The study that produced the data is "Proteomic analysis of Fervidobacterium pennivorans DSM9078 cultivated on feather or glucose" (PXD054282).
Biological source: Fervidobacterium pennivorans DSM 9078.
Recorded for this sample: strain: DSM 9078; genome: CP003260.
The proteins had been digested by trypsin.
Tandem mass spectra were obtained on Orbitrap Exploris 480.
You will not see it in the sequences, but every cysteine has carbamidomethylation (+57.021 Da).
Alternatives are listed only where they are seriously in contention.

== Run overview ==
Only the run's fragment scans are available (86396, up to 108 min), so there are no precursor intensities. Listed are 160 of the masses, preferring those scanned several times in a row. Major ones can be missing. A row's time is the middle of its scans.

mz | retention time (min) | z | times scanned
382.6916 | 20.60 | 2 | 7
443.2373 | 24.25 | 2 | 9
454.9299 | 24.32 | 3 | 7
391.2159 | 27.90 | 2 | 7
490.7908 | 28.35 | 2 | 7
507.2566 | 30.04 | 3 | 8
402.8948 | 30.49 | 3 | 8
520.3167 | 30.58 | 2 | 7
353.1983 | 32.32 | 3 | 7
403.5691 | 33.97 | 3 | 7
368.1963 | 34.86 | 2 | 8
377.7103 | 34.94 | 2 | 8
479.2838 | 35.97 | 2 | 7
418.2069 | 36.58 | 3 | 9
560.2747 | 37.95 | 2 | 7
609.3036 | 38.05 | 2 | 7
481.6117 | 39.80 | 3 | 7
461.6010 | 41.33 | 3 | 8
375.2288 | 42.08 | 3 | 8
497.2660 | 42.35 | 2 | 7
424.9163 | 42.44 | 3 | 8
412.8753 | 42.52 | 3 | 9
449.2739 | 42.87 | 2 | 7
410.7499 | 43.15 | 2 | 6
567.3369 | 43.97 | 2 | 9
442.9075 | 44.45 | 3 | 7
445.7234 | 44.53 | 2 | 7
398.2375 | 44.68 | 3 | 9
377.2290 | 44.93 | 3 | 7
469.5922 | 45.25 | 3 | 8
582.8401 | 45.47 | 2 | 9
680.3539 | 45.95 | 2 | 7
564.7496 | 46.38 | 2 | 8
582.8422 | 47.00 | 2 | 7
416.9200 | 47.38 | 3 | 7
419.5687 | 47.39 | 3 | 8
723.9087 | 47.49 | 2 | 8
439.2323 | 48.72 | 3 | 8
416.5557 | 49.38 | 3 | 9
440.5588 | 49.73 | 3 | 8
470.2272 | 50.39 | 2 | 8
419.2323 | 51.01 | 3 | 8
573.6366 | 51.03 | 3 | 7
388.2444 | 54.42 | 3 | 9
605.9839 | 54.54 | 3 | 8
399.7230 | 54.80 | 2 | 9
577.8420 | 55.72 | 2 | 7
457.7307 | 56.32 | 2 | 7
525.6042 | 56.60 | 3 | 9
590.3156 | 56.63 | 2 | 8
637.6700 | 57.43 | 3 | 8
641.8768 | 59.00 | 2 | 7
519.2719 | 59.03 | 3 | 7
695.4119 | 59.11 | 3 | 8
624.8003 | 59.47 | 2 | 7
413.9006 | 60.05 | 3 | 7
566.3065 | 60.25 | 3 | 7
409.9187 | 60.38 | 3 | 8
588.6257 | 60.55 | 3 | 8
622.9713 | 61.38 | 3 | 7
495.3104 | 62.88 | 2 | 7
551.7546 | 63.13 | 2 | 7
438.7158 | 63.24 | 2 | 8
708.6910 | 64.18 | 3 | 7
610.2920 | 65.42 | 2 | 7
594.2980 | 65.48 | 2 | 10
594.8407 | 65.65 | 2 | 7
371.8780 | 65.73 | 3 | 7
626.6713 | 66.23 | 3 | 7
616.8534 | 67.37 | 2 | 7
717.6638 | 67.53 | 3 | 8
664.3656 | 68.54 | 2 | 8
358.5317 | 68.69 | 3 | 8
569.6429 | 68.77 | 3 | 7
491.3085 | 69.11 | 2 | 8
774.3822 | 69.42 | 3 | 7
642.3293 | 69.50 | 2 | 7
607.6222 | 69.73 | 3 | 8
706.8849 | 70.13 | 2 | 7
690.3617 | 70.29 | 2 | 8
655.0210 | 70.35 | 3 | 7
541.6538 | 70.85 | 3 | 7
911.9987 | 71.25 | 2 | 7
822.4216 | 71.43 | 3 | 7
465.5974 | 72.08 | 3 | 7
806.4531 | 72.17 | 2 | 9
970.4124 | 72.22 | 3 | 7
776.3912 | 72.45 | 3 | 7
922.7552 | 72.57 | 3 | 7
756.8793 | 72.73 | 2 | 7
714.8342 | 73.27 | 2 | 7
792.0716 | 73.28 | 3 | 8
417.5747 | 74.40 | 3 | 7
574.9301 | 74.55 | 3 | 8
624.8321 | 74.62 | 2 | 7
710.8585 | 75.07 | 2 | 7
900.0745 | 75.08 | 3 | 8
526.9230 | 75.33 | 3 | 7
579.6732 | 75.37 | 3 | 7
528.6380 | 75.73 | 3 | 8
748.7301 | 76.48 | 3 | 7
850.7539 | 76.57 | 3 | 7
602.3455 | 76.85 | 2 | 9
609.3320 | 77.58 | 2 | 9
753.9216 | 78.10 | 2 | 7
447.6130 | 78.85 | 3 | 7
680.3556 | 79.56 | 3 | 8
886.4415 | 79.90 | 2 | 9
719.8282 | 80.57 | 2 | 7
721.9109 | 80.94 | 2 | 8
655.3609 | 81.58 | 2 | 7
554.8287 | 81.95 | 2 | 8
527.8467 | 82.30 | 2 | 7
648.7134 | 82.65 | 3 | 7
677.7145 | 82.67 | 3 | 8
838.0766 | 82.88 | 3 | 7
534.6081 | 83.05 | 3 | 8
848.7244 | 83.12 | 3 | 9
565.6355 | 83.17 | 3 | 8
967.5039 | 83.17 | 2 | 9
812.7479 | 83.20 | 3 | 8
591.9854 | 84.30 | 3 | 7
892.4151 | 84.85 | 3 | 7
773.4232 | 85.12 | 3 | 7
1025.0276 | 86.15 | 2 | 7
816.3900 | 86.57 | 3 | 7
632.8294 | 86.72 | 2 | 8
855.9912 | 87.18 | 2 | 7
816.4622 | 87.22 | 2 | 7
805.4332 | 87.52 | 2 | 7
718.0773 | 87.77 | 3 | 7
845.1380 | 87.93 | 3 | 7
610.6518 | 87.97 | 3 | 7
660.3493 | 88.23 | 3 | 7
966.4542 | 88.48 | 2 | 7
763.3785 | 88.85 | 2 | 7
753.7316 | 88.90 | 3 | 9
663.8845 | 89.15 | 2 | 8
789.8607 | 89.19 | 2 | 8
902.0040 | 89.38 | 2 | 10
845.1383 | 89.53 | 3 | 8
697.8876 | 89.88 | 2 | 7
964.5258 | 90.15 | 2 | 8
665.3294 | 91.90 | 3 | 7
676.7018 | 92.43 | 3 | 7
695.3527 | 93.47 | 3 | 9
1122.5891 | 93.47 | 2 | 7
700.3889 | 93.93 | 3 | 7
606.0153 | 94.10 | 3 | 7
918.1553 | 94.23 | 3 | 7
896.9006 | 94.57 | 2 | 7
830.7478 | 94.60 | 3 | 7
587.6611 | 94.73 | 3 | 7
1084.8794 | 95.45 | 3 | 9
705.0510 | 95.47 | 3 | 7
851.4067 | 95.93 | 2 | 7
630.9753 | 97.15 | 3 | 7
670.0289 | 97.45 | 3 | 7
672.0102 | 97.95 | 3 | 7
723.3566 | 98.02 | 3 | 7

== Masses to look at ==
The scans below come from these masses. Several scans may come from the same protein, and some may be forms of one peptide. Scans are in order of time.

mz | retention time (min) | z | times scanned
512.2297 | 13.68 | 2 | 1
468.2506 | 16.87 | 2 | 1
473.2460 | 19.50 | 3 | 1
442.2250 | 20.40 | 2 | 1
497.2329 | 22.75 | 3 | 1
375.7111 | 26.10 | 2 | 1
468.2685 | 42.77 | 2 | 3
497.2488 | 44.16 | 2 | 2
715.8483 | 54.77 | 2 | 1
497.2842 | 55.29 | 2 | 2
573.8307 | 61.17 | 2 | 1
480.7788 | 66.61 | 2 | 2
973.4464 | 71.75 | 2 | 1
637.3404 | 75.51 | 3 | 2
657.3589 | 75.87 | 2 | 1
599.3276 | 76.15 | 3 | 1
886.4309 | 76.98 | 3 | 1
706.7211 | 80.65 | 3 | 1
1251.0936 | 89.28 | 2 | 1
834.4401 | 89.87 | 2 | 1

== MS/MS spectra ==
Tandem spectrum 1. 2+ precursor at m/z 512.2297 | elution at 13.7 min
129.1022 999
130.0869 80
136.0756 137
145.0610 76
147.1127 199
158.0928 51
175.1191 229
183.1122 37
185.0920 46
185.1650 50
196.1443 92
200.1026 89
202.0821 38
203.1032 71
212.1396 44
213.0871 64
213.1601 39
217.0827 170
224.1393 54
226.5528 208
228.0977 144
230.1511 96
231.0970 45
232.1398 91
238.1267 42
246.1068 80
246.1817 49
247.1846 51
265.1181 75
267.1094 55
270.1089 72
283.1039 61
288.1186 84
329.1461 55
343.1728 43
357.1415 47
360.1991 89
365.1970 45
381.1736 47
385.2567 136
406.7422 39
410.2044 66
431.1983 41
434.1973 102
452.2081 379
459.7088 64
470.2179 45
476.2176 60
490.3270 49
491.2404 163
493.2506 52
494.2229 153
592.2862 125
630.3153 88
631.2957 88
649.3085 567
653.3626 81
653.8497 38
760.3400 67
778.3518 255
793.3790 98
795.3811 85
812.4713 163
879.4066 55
Assignments: 175.1191 y1 +R | 232.1398 y2 +G | 360.1991 y3 +Q | 491.2404 y4 +M | 592.2862 y5 +T | 649.3085 y6 +G | 778.3518 y7 +E | 879.4066 y8 +T | 145.0610 b2 +SG | 246.1068 b3 +T | 158.0928 y1-17 | 343.1728 y3-17 | 631.2957 y6-18 | 760.3400 y7-18 | 431.1983 y8-18^2 | 459.7088 y9-18^2 | 228.0977 b3-18 | 357.1415 b4-18 | 270.1089 internal GTE-18 | 288.1186 internal GTE
Rank 1: SGTEGTMQGR
Confidence: 99%

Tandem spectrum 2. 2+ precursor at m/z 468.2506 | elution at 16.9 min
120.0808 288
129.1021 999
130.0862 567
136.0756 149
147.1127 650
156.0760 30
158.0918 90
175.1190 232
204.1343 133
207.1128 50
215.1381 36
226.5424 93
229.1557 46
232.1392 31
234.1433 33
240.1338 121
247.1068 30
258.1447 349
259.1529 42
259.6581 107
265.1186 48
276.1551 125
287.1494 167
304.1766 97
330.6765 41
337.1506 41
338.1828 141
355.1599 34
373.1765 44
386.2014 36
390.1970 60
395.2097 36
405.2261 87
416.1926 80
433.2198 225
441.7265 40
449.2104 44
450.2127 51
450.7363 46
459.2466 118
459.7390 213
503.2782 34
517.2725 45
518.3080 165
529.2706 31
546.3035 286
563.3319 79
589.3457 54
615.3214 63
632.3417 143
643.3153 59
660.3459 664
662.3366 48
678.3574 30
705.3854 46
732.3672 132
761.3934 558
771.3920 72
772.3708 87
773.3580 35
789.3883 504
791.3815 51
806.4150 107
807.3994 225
Assignments: 147.1127 y1 +K | 276.1551 y2 +E | 390.1970 y3 +N | 503.2782 y4 +I | 304.1766 b2 +FR | 433.2198 b3 +E | 546.3035 b4 +I | 660.3459 b5 +N | 330.6765 b5^2 | 789.3883 b6 +E | 129.1021 y1-18 | 130.0862 y1-17 | 258.1447 y2-18 | 386.2014 y6-17^2 | 287.1494 b2-17 | 416.1926 b3-17 | 643.3153 b5-17 | 405.2261 a3 | 518.3080 a4 | 761.3934 a6 | 459.2466 p-18^2 | 459.7390 p-17^2 | 120.0808 immonium F
Rank 1: FREINEK
Confidence: 98%

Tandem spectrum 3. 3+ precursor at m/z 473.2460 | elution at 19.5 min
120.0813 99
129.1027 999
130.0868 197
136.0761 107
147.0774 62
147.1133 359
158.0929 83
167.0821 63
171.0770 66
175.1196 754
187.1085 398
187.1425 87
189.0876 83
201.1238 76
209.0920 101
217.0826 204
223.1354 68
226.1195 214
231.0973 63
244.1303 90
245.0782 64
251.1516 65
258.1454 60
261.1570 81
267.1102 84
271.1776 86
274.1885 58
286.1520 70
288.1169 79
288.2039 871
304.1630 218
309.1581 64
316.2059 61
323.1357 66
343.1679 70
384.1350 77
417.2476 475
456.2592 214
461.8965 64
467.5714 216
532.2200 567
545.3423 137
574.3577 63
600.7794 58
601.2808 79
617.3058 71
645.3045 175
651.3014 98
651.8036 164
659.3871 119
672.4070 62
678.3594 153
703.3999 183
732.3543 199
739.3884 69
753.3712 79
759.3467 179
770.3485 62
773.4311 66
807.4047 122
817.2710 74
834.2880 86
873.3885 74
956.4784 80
Assignments: 175.1196 y1 +R | 304.1630 y2 +E | 417.2476 y3 +L | 545.3423 y4 +K | 659.3871 y5 +N | 773.4311 y6 +N | 532.2200 b4 | 645.3045 b5 +I | 759.3467 b6 +N | 873.3885 b7 +N | 158.0929 y1-17 | 286.1520 y2-18 | 617.3058 a5 | 467.5714 p-17^3
Rank 1: MREDINNKLER
Confidence: 99%

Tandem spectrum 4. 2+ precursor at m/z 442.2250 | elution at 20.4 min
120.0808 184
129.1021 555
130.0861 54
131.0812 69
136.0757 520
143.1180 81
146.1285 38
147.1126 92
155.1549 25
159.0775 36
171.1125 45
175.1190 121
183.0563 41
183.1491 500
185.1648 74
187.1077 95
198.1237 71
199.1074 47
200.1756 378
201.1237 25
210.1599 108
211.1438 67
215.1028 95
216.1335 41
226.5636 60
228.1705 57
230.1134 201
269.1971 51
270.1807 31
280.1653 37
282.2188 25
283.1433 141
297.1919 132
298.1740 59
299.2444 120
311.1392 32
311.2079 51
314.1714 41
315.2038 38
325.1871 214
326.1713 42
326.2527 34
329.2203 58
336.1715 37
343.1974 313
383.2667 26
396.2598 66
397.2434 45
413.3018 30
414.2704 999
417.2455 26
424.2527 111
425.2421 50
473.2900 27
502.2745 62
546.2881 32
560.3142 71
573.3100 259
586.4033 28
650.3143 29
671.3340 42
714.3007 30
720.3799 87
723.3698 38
Assignments: 175.1190 y1 +R | 502.2745 y4 +AQQ | 573.3100 y5 +A | 720.3799 y6 +F | 311.1392 b2 +YF | 283.1433 a2 | 120.0808 immonium F | 136.0757 immonium Y
Rank 1: YFAAQQR
Confidence: 95%

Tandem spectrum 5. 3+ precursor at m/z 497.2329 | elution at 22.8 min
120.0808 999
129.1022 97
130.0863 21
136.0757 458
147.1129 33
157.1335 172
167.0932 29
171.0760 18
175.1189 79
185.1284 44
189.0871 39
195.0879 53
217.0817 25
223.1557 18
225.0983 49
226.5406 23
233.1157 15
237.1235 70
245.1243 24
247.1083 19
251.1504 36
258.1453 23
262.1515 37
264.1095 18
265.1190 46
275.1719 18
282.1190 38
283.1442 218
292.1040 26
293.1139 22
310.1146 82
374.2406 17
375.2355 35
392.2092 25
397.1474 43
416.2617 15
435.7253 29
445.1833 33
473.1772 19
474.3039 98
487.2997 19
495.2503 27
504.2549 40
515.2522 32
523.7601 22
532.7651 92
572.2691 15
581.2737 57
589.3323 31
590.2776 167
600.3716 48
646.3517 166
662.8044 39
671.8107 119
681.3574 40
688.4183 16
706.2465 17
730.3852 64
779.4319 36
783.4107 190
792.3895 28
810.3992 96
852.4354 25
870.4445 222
Assignments: 175.1189 y1 +R | 262.1515 y2 +S | 375.2355 y3 +I | 474.3039 y4 +V | 589.3323 y5 +D | 646.3517 y6 +G | 783.4107 y7 +H | 392.2092 y7^2 | 870.4445 y8 +S | 435.7253 y8^2 | 504.2549 y9^2 +H | 532.7651 y10^2 +G | 590.2776 y11^2 +D | 671.8107 y12^2 +Y | 245.1243 y2-17 | 852.4354 y8-18 | 495.2503 y9-18^2 | 523.7601 y10-18^2 | 581.2737 y11-18^2 | 662.8044 y12-18^2 | 283.1442 a2 | 167.0932 internal GH-28 | 195.0879 internal GH | 225.0983 internal HS | 264.1095 internal GHS-18 | 282.1190 internal GHS | 310.1146 internal DGH | 397.1474 internal DGHS | 473.1772 internal YDGH | 120.0808 immonium F | 136.0757 immonium Y
Rank 1: FYDGHSHGDVISR
Confidence: 99%

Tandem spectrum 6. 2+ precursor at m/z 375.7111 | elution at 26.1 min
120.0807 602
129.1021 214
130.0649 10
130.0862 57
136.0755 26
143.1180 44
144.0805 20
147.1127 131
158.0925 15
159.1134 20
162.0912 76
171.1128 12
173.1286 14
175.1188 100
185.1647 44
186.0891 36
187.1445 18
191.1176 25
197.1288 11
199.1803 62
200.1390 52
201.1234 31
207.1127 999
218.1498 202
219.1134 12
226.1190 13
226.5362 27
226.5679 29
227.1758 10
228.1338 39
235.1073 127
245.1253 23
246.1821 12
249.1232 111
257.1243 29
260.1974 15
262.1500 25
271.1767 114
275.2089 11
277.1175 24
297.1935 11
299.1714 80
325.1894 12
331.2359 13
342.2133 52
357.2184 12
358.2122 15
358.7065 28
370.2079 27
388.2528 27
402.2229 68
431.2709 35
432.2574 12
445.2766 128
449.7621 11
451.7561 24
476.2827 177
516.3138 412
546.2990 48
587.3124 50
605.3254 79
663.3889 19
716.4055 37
Assignments: 147.1127 y1 +K | 218.1498 y2 +A | 388.2528 y4 +LG | 516.3138 y5 +Q | 235.1073 b2 +SF | 129.1021 y1-18 | 130.0862 y1-17 | 200.1390 y2-18 | 201.1234 y2-17 | 207.1127 a2 | 143.1180 internal LG-28 | 171.1128 internal LG | 299.1714 internal QLG | 370.2079 internal QLGA | 120.0807 immonium F
Rank 1: SFQLGAK
Confidence: 50%
Next best: SQFLGAK - 10%
The peaks leave doubt about the order of one residue pair.

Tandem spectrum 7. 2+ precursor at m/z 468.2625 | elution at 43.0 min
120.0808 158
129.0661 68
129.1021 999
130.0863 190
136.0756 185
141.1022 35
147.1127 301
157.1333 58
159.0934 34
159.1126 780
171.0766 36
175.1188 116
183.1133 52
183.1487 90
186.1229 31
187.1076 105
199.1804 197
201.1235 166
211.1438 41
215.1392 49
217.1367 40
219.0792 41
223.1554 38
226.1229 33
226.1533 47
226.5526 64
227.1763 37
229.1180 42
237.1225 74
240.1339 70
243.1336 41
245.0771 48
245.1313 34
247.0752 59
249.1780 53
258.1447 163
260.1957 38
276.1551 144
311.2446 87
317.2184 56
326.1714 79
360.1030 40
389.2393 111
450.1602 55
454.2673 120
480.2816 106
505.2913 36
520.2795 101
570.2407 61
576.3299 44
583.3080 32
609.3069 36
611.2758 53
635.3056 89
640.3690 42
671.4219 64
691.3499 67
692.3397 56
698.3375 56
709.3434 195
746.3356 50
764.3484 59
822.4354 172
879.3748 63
Assignments: 147.1127 y1 +K | 260.1957 y2 +I | 317.2184 y3 +G | 480.2816 y4 +Y | 822.4354 y7 +LND | 227.1763 b2 +IL | 129.1021 y1-18 | 130.0863 y1-17 | 199.1804 a2 | 450.1602 internal NDYG | 136.0756 immonium Y
Rank 1: ILNDYGIK
Confidence: 40%
Next best: LLNDYGLK - 40%; ILNDYGLK - 20%
Leucine and isoleucine cannot be told apart here.
Probably co-isolated: SVKPLDEDMLEK, charge 3, m/z 468.57; its peaks: 187.1076 b2 | 276.1551 y2 | 389.2393 y3 | 520.2795 y4 | 635.3056 y5 | 640.3690 b6 | 764.3484 y6 | 879.3748 y7

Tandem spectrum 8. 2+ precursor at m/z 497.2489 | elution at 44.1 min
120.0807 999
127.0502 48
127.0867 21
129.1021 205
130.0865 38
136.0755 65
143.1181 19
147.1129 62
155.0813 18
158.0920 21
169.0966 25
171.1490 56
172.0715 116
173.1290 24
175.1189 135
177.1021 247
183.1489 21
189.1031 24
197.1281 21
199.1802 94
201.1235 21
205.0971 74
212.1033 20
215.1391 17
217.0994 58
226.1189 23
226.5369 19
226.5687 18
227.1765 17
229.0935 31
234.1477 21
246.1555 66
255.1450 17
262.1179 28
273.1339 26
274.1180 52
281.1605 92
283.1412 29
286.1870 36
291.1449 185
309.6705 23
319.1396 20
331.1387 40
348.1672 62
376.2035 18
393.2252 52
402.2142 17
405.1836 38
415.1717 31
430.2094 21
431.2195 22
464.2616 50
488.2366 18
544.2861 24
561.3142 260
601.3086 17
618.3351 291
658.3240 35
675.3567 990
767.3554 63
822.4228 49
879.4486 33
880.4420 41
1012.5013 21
Assignments: 175.1189 y1 +R | 246.1555 y2 +A | 393.2252 y3 +F | 464.2616 y4 +A | 561.3142 y5 +P | 281.1605 y5^2 | 618.3351 y6 +G | 309.6705 y6^2 | 675.3567 y7 +G | 822.4228 y8 +F | 879.4486 y9 +G | 172.0715 b3 +GGG | 319.1396 b4 +F | 158.0920 y1-17 | 544.2861 y5-17 | 601.3086 y6-17 | 658.3240 y7-17 | 415.1717 b6-18 | 291.1449 a4 | 127.0867 internal GP-28 | 155.0813 internal GP | 169.0966 internal PA | 177.1021 internal GF-28 | 205.0971 internal GF | 212.1033 internal GGP | 226.1189 internal GPA | 262.1179 internal GGF | 283.1412 internal GGPA | 120.0807 immonium F
Rank 1: GGGFGGPAFAR
Confidence: 99%

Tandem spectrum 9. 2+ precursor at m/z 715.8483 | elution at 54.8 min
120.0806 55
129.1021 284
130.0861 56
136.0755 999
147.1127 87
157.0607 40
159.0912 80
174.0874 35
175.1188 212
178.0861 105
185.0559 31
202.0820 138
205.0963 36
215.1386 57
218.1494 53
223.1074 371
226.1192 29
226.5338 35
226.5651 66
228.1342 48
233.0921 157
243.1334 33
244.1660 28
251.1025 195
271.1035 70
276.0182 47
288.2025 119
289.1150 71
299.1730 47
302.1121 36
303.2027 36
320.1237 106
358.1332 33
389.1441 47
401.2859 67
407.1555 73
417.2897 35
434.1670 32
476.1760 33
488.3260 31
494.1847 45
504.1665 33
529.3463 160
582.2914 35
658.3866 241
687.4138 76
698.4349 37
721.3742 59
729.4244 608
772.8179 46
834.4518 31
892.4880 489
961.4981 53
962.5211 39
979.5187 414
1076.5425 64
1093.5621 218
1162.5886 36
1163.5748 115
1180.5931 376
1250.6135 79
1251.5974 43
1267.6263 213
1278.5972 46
Assignments: 175.1188 y1 +R | 288.2025 y2 +L | 401.2859 y3 +I | 529.3463 y4 +Q | 658.3866 y5 +E | 729.4244 y6 +A | 892.4880 y7 +Y | 979.5187 y8 +S | 1093.5621 y9 +N | 1180.5931 y10 +S | 1267.6263 y11 +S | 251.1025 b2 +YS | 1076.5425 y9-17 | 1162.5886 y10-18 | 1163.5748 y10-17 | 582.2914 y10-17^2 | 233.0921 b2-18 | 320.1237 b3-18 | 434.1670 b4-18 | 223.1074 a2 | 174.0874 internal SN-28 | 202.0820 internal SN | 271.1035 internal SSN-18 | 289.1150 internal SSN | 136.0755 immonium Y
Rank 1: YSSNSYAEQILR
Confidence: 99%

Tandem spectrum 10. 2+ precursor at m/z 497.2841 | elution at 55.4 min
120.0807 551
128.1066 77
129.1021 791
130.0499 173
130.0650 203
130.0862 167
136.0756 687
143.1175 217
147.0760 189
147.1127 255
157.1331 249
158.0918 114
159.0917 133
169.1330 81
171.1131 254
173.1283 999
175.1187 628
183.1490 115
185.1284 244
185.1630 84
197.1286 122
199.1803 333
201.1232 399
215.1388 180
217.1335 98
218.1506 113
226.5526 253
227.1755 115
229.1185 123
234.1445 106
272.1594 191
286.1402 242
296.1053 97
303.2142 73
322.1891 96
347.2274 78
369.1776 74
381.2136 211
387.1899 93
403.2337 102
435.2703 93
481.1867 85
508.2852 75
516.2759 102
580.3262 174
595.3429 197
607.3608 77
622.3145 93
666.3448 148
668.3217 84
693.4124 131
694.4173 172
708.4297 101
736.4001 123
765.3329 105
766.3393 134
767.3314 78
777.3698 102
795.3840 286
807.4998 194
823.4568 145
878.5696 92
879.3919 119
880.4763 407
Assignments: 147.1127 y1 +K | 218.1506 y2 +A | 381.2136 y3 +Y | 595.3429 y5 +TL | 708.4297 y6 +I | 823.4568 y7 +D | 880.4763 y8 +G | 171.1131 b2 +LG | 286.1402 b3 +D | 129.1021 y1-18 | 130.0862 y1-17 | 201.1232 y2-17 | 143.1175 a2 | 136.0756 immonium Y
Rank 1: LGDITLYAK
Confidence: 99%
Probably co-isolated: SGLEVYGIR, charge 2, m/z 497.27; its peaks: 175.1187 y1 | 387.1899 b4 | 508.2852 y4 | 607.3608 y5 | 736.4001 y6

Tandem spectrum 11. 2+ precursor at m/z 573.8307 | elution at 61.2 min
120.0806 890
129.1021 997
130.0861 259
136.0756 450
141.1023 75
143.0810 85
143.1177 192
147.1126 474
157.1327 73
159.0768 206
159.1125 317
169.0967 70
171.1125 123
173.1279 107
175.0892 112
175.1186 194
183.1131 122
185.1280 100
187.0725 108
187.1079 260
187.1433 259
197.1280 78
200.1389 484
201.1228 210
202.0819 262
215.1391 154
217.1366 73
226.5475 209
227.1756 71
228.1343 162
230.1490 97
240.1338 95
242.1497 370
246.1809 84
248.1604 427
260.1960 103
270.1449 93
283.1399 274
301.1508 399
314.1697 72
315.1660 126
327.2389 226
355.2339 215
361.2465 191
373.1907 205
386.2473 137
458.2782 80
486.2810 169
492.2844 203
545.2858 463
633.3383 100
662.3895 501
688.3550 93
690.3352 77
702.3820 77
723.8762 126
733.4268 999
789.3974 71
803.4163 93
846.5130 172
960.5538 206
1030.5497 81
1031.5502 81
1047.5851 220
Assignments: 147.1126 y1 +K | 248.1604 y2 +T | 361.2465 y3 +I | 492.2844 y4 +M | 662.3895 y6 +GI | 733.4268 y7 +A | 846.5130 y8 +I | 960.5538 y9 +N | 1047.5851 y10 +S | 187.1079 b2 +VS | 301.1508 b3 +N | 129.1021 y1-18 | 130.0861 y1-17 | 230.1490 y2-18 | 1030.5497 y10-17 | 169.0967 b2-18 | 283.1399 b3-18 | 159.1125 a2 | 242.1497 internal IAG | 315.1660 internal SNI | 355.2339 internal IAGI | 373.1907 internal AGIM | 1031.5502 y10-17 M+1
Rank 1: VSNIAGIMITK
Confidence: 99%

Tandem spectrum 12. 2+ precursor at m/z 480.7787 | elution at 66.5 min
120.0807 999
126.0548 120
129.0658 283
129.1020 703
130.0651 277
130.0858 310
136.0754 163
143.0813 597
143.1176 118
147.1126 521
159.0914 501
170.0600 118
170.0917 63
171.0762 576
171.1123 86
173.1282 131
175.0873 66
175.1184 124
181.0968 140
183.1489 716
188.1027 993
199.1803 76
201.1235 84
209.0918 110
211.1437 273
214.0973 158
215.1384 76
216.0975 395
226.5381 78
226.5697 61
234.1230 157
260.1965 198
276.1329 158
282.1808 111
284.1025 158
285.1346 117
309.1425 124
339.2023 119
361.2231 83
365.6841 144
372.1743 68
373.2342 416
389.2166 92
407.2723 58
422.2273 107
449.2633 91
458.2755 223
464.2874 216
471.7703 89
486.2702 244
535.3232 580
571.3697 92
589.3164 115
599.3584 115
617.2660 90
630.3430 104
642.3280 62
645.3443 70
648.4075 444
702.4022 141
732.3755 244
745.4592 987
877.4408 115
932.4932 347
Assignments: 147.1126 y1 +K | 260.1965 y2 +L | 464.2874 y4 +GF | 535.3232 y5 +A | 648.4075 y6 +L | 745.4592 y7 +P | 373.2342 y7^2 | 216.0975 b2 +NT | 129.1020 y1-18 | 130.0858 y1-17 | 188.1027 a2 | 471.7703 p-18^2 | 129.0658 internal AG | 183.1489 internal PL-28 | 211.1437 internal PL | 276.1329 internal AGF | 282.1808 internal PLA | 339.2023 internal PLAG | 389.2166 internal LAGF | 486.2702 internal PLAGF | 599.3584 internal PLAGFL | 120.0807 immonium F
Rank 1: NTPLAGFLK
Confidence: 99%

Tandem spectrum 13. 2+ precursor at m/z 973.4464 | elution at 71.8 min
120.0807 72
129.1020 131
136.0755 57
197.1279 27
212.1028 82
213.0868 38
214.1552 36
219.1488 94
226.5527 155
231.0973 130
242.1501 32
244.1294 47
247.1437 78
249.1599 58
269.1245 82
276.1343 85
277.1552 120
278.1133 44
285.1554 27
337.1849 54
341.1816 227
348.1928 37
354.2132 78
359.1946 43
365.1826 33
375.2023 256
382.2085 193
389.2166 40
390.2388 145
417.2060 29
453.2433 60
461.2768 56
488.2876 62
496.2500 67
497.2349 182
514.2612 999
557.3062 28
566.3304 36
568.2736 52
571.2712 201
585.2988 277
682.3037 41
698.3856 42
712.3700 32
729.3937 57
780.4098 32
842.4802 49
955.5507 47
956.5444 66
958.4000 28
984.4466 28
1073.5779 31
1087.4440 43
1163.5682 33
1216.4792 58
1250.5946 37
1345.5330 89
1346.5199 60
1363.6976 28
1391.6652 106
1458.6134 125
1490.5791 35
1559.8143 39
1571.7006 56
Assignments: 231.0973 y2 +PD | 359.1946 y3 +K | 571.2712 y5 +PD | 958.4000 y8 +EEE | 1087.4440 y9 +E | 1216.4792 y10 +E | 1345.5330 y11 +E | 1458.6134 y12 +L | 1571.7006 y13 +I | 247.1437 b2 +VF | 375.2023 b3 +Q | 488.2876 b4 +I | 213.0868 y2-18 | 341.1816 y3-18 | 682.3037 y6-18 | 219.1488 a2 | 389.2166 internal FQI | 120.0807 immonium F
Rank 1: VFQILEEEEEEPDKPD
Confidence: 99%

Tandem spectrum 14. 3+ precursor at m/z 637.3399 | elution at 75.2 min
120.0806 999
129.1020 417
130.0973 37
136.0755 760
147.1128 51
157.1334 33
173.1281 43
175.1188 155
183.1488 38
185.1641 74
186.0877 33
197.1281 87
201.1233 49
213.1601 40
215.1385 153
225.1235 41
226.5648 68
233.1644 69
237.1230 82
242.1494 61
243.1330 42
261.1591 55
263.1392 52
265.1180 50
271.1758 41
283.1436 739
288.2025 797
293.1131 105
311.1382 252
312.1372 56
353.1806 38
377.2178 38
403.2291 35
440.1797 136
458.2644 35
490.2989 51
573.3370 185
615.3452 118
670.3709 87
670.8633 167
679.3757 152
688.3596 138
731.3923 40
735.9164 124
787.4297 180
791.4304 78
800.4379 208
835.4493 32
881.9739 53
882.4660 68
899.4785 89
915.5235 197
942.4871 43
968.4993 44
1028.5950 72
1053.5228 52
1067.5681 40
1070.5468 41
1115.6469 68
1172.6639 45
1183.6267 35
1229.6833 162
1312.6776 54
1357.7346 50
Assignments: 175.1188 y1 +R | 288.2025 y2 +I | 403.2291 y3 +D | 573.3370 y5 +GI | 688.3596 y6 +D | 787.4297 y7 +V | 915.5235 y8 +K | 458.2644 y8^2 | 1115.6469 y10 +SI | 1172.6639 y11 +G | 1229.6833 y12 +G | 615.3452 y12^2 | 1357.7346 y13 +Q | 679.3757 y13^2 | 735.9164 y14^2 +I | 800.4379 y15^2 +E | 881.9739 y16^2 +Y | 311.1382 b2 +FY | 440.1797 b3 +E | 271.1758 y2-17 | 670.3709 y13-18^2 | 670.8633 y13-17^2 | 791.4304 y15-18^2 | 283.1436 a2 | 173.1281 internal SI-28 | 186.0877 internal QG | 201.1233 internal SI | 215.1385 internal EI-28 | 225.1235 internal EI-18 | 242.1494 internal IQ | 243.1330 internal EI | 265.1180 internal YE-28 | 293.1131 internal YE | 120.0806 immonium F | 136.0755 immonium Y
Rank 1: FYEIQGGSIKVDGIDIR
Confidence: 99%

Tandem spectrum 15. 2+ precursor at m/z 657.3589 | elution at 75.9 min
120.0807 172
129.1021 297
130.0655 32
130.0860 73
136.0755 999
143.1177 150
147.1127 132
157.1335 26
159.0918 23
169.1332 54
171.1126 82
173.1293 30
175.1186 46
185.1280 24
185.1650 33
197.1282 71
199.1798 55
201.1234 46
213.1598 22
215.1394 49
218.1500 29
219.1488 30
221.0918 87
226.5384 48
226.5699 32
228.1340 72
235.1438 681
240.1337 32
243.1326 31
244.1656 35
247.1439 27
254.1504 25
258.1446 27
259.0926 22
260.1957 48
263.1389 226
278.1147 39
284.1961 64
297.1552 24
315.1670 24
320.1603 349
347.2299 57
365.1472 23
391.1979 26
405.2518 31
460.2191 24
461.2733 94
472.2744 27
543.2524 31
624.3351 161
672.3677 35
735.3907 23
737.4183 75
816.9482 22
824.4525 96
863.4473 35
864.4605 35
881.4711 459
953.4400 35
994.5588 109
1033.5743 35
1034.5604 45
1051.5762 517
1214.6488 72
Assignments: 147.1127 y1 +K | 260.1957 y2 +L | 347.2299 y3 +S | 461.2733 y4 +N | 624.3351 y5 +Y | 737.4183 y6 +I | 824.4525 y7 +S | 881.4711 y8 +G | 994.5588 y9 +L | 1051.5762 y10 +G | 1214.6488 y11 +Y | 263.1389 b2 +VY | 320.1603 b3 +G | 129.1021 y1-18 | 130.0860 y1-17 | 1033.5743 y10-18 | 1034.5604 y10-17 | 672.3677 b7-18 | 235.1438 a2 | 143.1177 internal GL-28 | 171.1126 internal GL | 173.1293 internal SI-28 | 201.1234 internal SI | 221.0918 internal YG | 228.1340 internal GLG | 240.1337 internal LGS-18 | 258.1446 internal LGS | 278.1147 internal YN | 297.1552 internal NSL-18 | 315.1670 internal NSL | 365.1472 internal YNS | 391.1979 internal IYN | 136.0755 immonium Y
Rank 1: VYGLGSIYNSLK
Confidence: 99%

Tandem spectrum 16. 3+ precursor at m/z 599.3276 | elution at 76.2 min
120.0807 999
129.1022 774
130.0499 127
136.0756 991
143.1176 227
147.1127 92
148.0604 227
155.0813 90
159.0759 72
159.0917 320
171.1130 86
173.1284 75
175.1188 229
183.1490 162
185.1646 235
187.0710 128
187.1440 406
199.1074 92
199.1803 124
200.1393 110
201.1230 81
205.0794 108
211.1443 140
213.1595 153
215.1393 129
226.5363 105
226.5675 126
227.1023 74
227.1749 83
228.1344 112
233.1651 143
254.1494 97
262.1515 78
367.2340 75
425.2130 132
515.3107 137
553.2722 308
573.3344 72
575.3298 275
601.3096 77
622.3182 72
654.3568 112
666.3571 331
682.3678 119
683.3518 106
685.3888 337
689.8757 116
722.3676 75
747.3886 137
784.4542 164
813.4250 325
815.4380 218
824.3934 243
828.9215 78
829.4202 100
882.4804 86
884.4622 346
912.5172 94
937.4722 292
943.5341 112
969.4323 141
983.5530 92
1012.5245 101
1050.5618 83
Assignments: 175.1188 y1 +R | 262.1515 y2 +S | 425.2130 y3 +Y | 553.2722 y4 +Q | 666.3571 y5 +I | 813.4250 y6 +F | 884.4622 y7 +A | 1012.5245 y8 +Q | 200.1393 b2 +KA | 685.3888 b7 | 784.4542 b8 +V | 912.5172 b9 +Q | 983.5530 b10 +A | 120.0807 immonium F | 136.0756 immonium Y
Rank 1: KAITVGDVQAFIQYSR
Confidence: 99%

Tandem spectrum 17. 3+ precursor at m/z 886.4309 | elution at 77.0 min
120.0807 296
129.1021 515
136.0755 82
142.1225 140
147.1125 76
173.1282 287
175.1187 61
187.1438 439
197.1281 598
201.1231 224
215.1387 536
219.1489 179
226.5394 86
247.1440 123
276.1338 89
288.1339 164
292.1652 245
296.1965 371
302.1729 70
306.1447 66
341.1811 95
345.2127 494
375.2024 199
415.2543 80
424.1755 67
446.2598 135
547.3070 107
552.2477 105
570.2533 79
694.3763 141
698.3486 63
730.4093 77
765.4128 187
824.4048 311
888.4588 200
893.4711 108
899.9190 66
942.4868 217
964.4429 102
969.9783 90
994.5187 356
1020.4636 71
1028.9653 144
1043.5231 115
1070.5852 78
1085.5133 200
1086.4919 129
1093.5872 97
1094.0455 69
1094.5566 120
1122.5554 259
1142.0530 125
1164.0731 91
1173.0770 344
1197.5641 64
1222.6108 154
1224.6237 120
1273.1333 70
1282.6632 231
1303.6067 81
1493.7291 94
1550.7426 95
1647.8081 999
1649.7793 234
Relative to scan 13, the neutral mass is about 711.39 Da heavier. Shared peaks include that scan's b2 and b3. Shifted by that mass: scan 13's y2 to 942.4868 (y8 here), y3 to 1070.5852 (y9 here), y5 to 1282.6632 (y11 here).
Assignments: 175.1187 y1 +R | 942.4868 y8 | 1070.5852 y9 +K | 1282.6632 y11 +PD | 899.9190 y15^2 | 1028.9653 y17^2 +EE | 1085.5133 y18^2 +L | 1142.0530 y19^2 +I | 247.1440 b2 +VF | 375.2024 b3 +Q | 730.4093 b6 +ILE | 964.4429 b16^2 | 1197.5641 y20-17^2 | 219.1489 a2 | 120.0807 immonium F
Rank 1: VFQILEEEEEEPDKPDAIELER
Confidence: 99%
Probably co-isolated: ITVTGTFYKPGPGDMVTQAFTTPTK, charge 3, m/z 886.79; its peaks: 147.1125 y1 | 215.1387 b2 | 345.2127 y3 | 415.2543 b4 | 446.2598 y4 | 547.3070 y5 | 694.3763 y6 | 765.4128 y7 | 893.4711 y8 | 994.5187 y9 | 1093.5872 y10 | 1224.6237 y11 | 1493.7291 y14 | 1550.7426 y15 | 1647.8081 y16

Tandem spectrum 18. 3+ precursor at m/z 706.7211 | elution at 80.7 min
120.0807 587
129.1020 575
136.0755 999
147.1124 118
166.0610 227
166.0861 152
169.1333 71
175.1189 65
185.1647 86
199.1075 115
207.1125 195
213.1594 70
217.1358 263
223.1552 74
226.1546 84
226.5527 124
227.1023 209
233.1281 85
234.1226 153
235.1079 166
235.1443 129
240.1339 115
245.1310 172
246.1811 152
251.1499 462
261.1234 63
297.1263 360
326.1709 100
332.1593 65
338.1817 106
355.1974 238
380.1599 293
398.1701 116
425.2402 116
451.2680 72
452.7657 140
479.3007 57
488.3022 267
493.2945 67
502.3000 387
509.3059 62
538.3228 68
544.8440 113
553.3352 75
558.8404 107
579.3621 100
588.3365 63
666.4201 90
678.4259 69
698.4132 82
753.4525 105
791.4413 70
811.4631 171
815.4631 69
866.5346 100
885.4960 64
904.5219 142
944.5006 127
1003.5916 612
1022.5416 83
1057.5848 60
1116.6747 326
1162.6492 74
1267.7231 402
Assignments: 147.1124 y1 +K | 246.1811 y2 +V | 588.3365 y5 +NID | 815.4631 y7 +NL | 944.5006 y8 +E | 1057.5848 y9 +I | 1267.7231 y11 +PL | 698.4132 y12^2 +K | 811.4631 y14^2 +PE | 235.1079 b2 +FS | 398.1701 b3 +Y | 129.1020 y1-18 | 380.1599 b3-18 | 207.1125 a2 | 326.1709 internal VPE | 355.1974 internal PEK | 120.0807 immonium F | 136.0755 immonium Y
Rank 1: FSYVPEKPLIENLNIDVK
Confidence: 99%

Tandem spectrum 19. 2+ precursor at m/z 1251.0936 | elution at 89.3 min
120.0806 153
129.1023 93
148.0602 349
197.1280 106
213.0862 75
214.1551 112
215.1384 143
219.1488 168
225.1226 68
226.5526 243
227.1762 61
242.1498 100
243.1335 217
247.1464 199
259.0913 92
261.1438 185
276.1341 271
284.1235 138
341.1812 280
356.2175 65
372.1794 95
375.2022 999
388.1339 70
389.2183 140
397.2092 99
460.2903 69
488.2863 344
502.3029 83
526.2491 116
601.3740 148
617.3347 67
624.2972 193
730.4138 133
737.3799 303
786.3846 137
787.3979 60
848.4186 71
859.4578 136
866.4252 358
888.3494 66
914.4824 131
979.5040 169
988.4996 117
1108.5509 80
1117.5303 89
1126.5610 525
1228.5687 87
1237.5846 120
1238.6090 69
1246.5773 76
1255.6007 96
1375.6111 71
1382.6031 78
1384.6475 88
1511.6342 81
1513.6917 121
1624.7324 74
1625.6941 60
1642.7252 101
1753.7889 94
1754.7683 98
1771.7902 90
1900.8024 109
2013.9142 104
Compared with scan 17, the neutral mass is about 156.10 Da lighter. Recurring here: that scan's b2, b3 and b6. Moved by the same mass: that scan's y8 to 786.3846 (y7 here), y9 to 914.4824 (y8 here), y11 to 1126.5610 (y10 here).
Assignments: 148.0602 y1 +E | 261.1438 y2 +L | 786.3846 y7 | 914.4824 y8 +K | 1126.5610 y10 +PD | 1255.6007 y11 +E | 1384.6475 y12 +E | 1513.6917 y13 +E | 1642.7252 y14 +E | 1771.7902 y15 +E | 1900.8024 y16 +E | 2013.9142 y17 +L | 247.1464 b2 +VF | 375.2022 b3 +Q | 488.2863 b4 +I | 601.3740 b5 +L | 730.4138 b6 +E | 859.4578 b7 +E | 988.4996 b8 +E | 1117.5303 b9 +E | 1246.5773 b10 +E | 1375.6111 b11 +E | 243.1335 y2-18 | 372.1794 y3-18 | 1108.5509 y10-18 | 1237.5846 y11-18 | 1624.7324 y14-18 | 1625.6941 y14-17 | 1753.7889 y15-18 | 1754.7683 y15-17 | 1228.5687 b10-18 | 219.1488 a2 | 460.2903 a4 | 213.0862 internal PD | 214.1551 internal QI-28 | 227.1762 internal IL | 242.1498 internal QI | 259.0913 internal EE | 276.1341 internal FQ | 284.1235 internal PDA | 341.1812 internal PDK | 356.2175 internal ILE | 388.1339 internal EEE | 389.2183 internal FQI | 397.2092 internal PDAI | 502.3029 internal FQIL | 526.2491 internal PDAIE | 624.2972 internal PDKPDA | 120.0806 immonium F
Rank 1: VFQILEEEEEEPDKPDAIELE
Confidence: 99%

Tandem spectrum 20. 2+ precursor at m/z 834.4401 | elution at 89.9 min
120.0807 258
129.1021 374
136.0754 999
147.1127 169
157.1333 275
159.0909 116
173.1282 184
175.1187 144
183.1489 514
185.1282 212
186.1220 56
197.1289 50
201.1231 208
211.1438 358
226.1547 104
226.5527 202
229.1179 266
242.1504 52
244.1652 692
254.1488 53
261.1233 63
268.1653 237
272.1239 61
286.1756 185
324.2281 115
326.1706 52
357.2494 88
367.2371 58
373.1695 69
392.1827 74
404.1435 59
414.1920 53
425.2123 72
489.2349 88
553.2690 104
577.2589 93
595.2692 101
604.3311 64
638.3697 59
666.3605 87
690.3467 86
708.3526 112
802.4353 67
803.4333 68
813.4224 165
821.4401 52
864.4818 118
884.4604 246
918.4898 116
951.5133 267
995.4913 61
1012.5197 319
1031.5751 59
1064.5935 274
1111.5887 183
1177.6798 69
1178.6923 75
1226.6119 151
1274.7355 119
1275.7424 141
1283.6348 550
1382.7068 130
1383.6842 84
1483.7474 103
Against scan 16, this peptide measures about 128.10 Da lighter. Recurring here: scan 16's y1, y3, y4, y5, y6, y7 and y8.
Assignments: 175.1187 y1 +R | 425.2123 y3 +YS | 553.2690 y4 +Q | 666.3605 y5 +I | 813.4224 y6 +F | 884.4604 y7 +A | 1012.5197 y8 +Q | 1111.5887 y9 +V | 1226.6119 y10 +D | 1283.6348 y11 +G | 1382.7068 y12 +V | 1483.7474 y13 +T | 185.1282 b2 +AI | 286.1756 b3 +T | 995.4913 y8-17 | 268.1653 b3-18 | 367.2371 b4-18 | 157.1333 a2 | 173.1282 internal TV-28 | 201.1231 internal TV | 242.1504 internal IQ | 272.1239 internal VGD | 373.1695 internal TVGD | 120.0807 immonium F | 136.0754 immonium Y
Rank 1: AITVGDVQAFIQYSR
Confidence: 99%
Probably co-isolated: IDYPILSGSSLYIPK, charge 2, m/z 833.46; its peaks: 147.1127 y1 | 229.1179 b2 | 244.1652 y2 | 357.2494 y3 | 392.1827 b3 | 489.2349 b4 | 802.4353 b7 | 864.4818 y8 | 951.5133 y9 | 1064.5935 y10 | 1177.6798 y11 | 1274.7355 y12

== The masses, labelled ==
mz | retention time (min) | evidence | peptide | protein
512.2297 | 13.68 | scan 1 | SGTEGTMQGR | D-alanyl-D-alanine carboxypeptidase (Penicillin-binding protein 4) (H9UDV9)
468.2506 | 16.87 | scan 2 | FREINEK | ABC-type multidrug transport system, ATPase and permease component (H9UAI6)
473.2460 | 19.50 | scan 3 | MREDINNKLER | ABC-type multidrug transport system, ATPase and permease component (H9UAI6)
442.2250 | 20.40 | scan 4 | YFAAQQR | ABC-type multidrug transport system, ATPase and permease component (H9UAI6)
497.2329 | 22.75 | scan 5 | FYDGHSHGDVISR | ABC-type multidrug transport system, ATPase and permease component (H9UAI6)
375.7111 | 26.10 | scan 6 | SFQLGAK (only a guess) | -
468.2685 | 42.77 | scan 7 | ILNDYGIK (I or L uncertain) | D-alanyl-D-alanine carboxypeptidase (Penicillin-binding protein 4) (H9UDV9)
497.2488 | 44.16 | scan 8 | GGGFGGPAFAR | ABC-type multidrug transport system, ATPase and permease component (H9UAI6)
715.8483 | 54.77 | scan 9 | YSSNSYAEQILR | D-alanyl-D-alanine carboxypeptidase (Penicillin-binding protein 4) (H9UDV9)
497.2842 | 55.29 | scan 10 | LGDITLYAK | D-alanyl-D-alanine carboxypeptidase (Penicillin-binding protein 4) (H9UDV9)
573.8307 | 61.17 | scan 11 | VSNIAGIMITK | D-alanyl-D-alanine carboxypeptidase (Penicillin-binding protein 4) (H9UDV9)
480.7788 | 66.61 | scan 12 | NTPLAGFLK | ABC-type multidrug transport system, ATPase and permease component (H9UAI6)
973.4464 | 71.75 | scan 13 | VFQILEEEEEEPDKPD | ABC-type multidrug transport system, ATPase and permease component (H9UAI6)
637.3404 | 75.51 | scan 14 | FYEIQGGSIKVDGIDIR | ABC-type multidrug transport system, ATPase and permease component (H9UAI6)
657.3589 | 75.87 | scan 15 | VYGLGSIYNSLK | D-alanyl-D-alanine carboxypeptidase (Penicillin-binding protein 4) (H9UDV9)
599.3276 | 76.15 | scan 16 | KAITVGDVQAFIQYSR | ABC-type multidrug transport system, ATPase and permease component (H9UAI6)
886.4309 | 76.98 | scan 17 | VFQILEEEEEEPDKPDAIELER | ABC-type multidrug transport system, ATPase and permease component (H9UAI6)
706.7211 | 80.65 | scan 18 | FSYVPEKPLIENLNIDVK | ABC-type multidrug transport system, ATPase and permease component (H9UAI6)
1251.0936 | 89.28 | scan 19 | VFQILEEEEEEPDKPDAIELE | ABC-type multidrug transport system, ATPase and permease component (H9UAI6)
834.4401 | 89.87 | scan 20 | AITVGDVQAFIQYSR | ABC-type multidrug transport system, ATPase and permease component (H9UAI6)

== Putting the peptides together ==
- Scans 1, 7, 9, 10, 11 and 15: 6 peptides of D-alanyl-D-alanine carboxypeptidase (Penicillin-binding protein 4) (Ferpe_1644, H9UDV9). These scans cover residues 208-215, 250-261, 267-278, 337-355 and 362-372 of its 408 residues.
- Scans 2, 3, 4, 5, 8, 12, 13, 14, 16, 17, 18, 19 and 20: 13 peptides of ABC-type multidrug transport system, ATPase and permease component (Ferpe_0389, H9UAI6). These scans cover residues 26-36, 98-106, 150-160, 165-177, 242-248, 280-286, 327-342, 368-389, 401-418 and 443-459 of its 638 residues.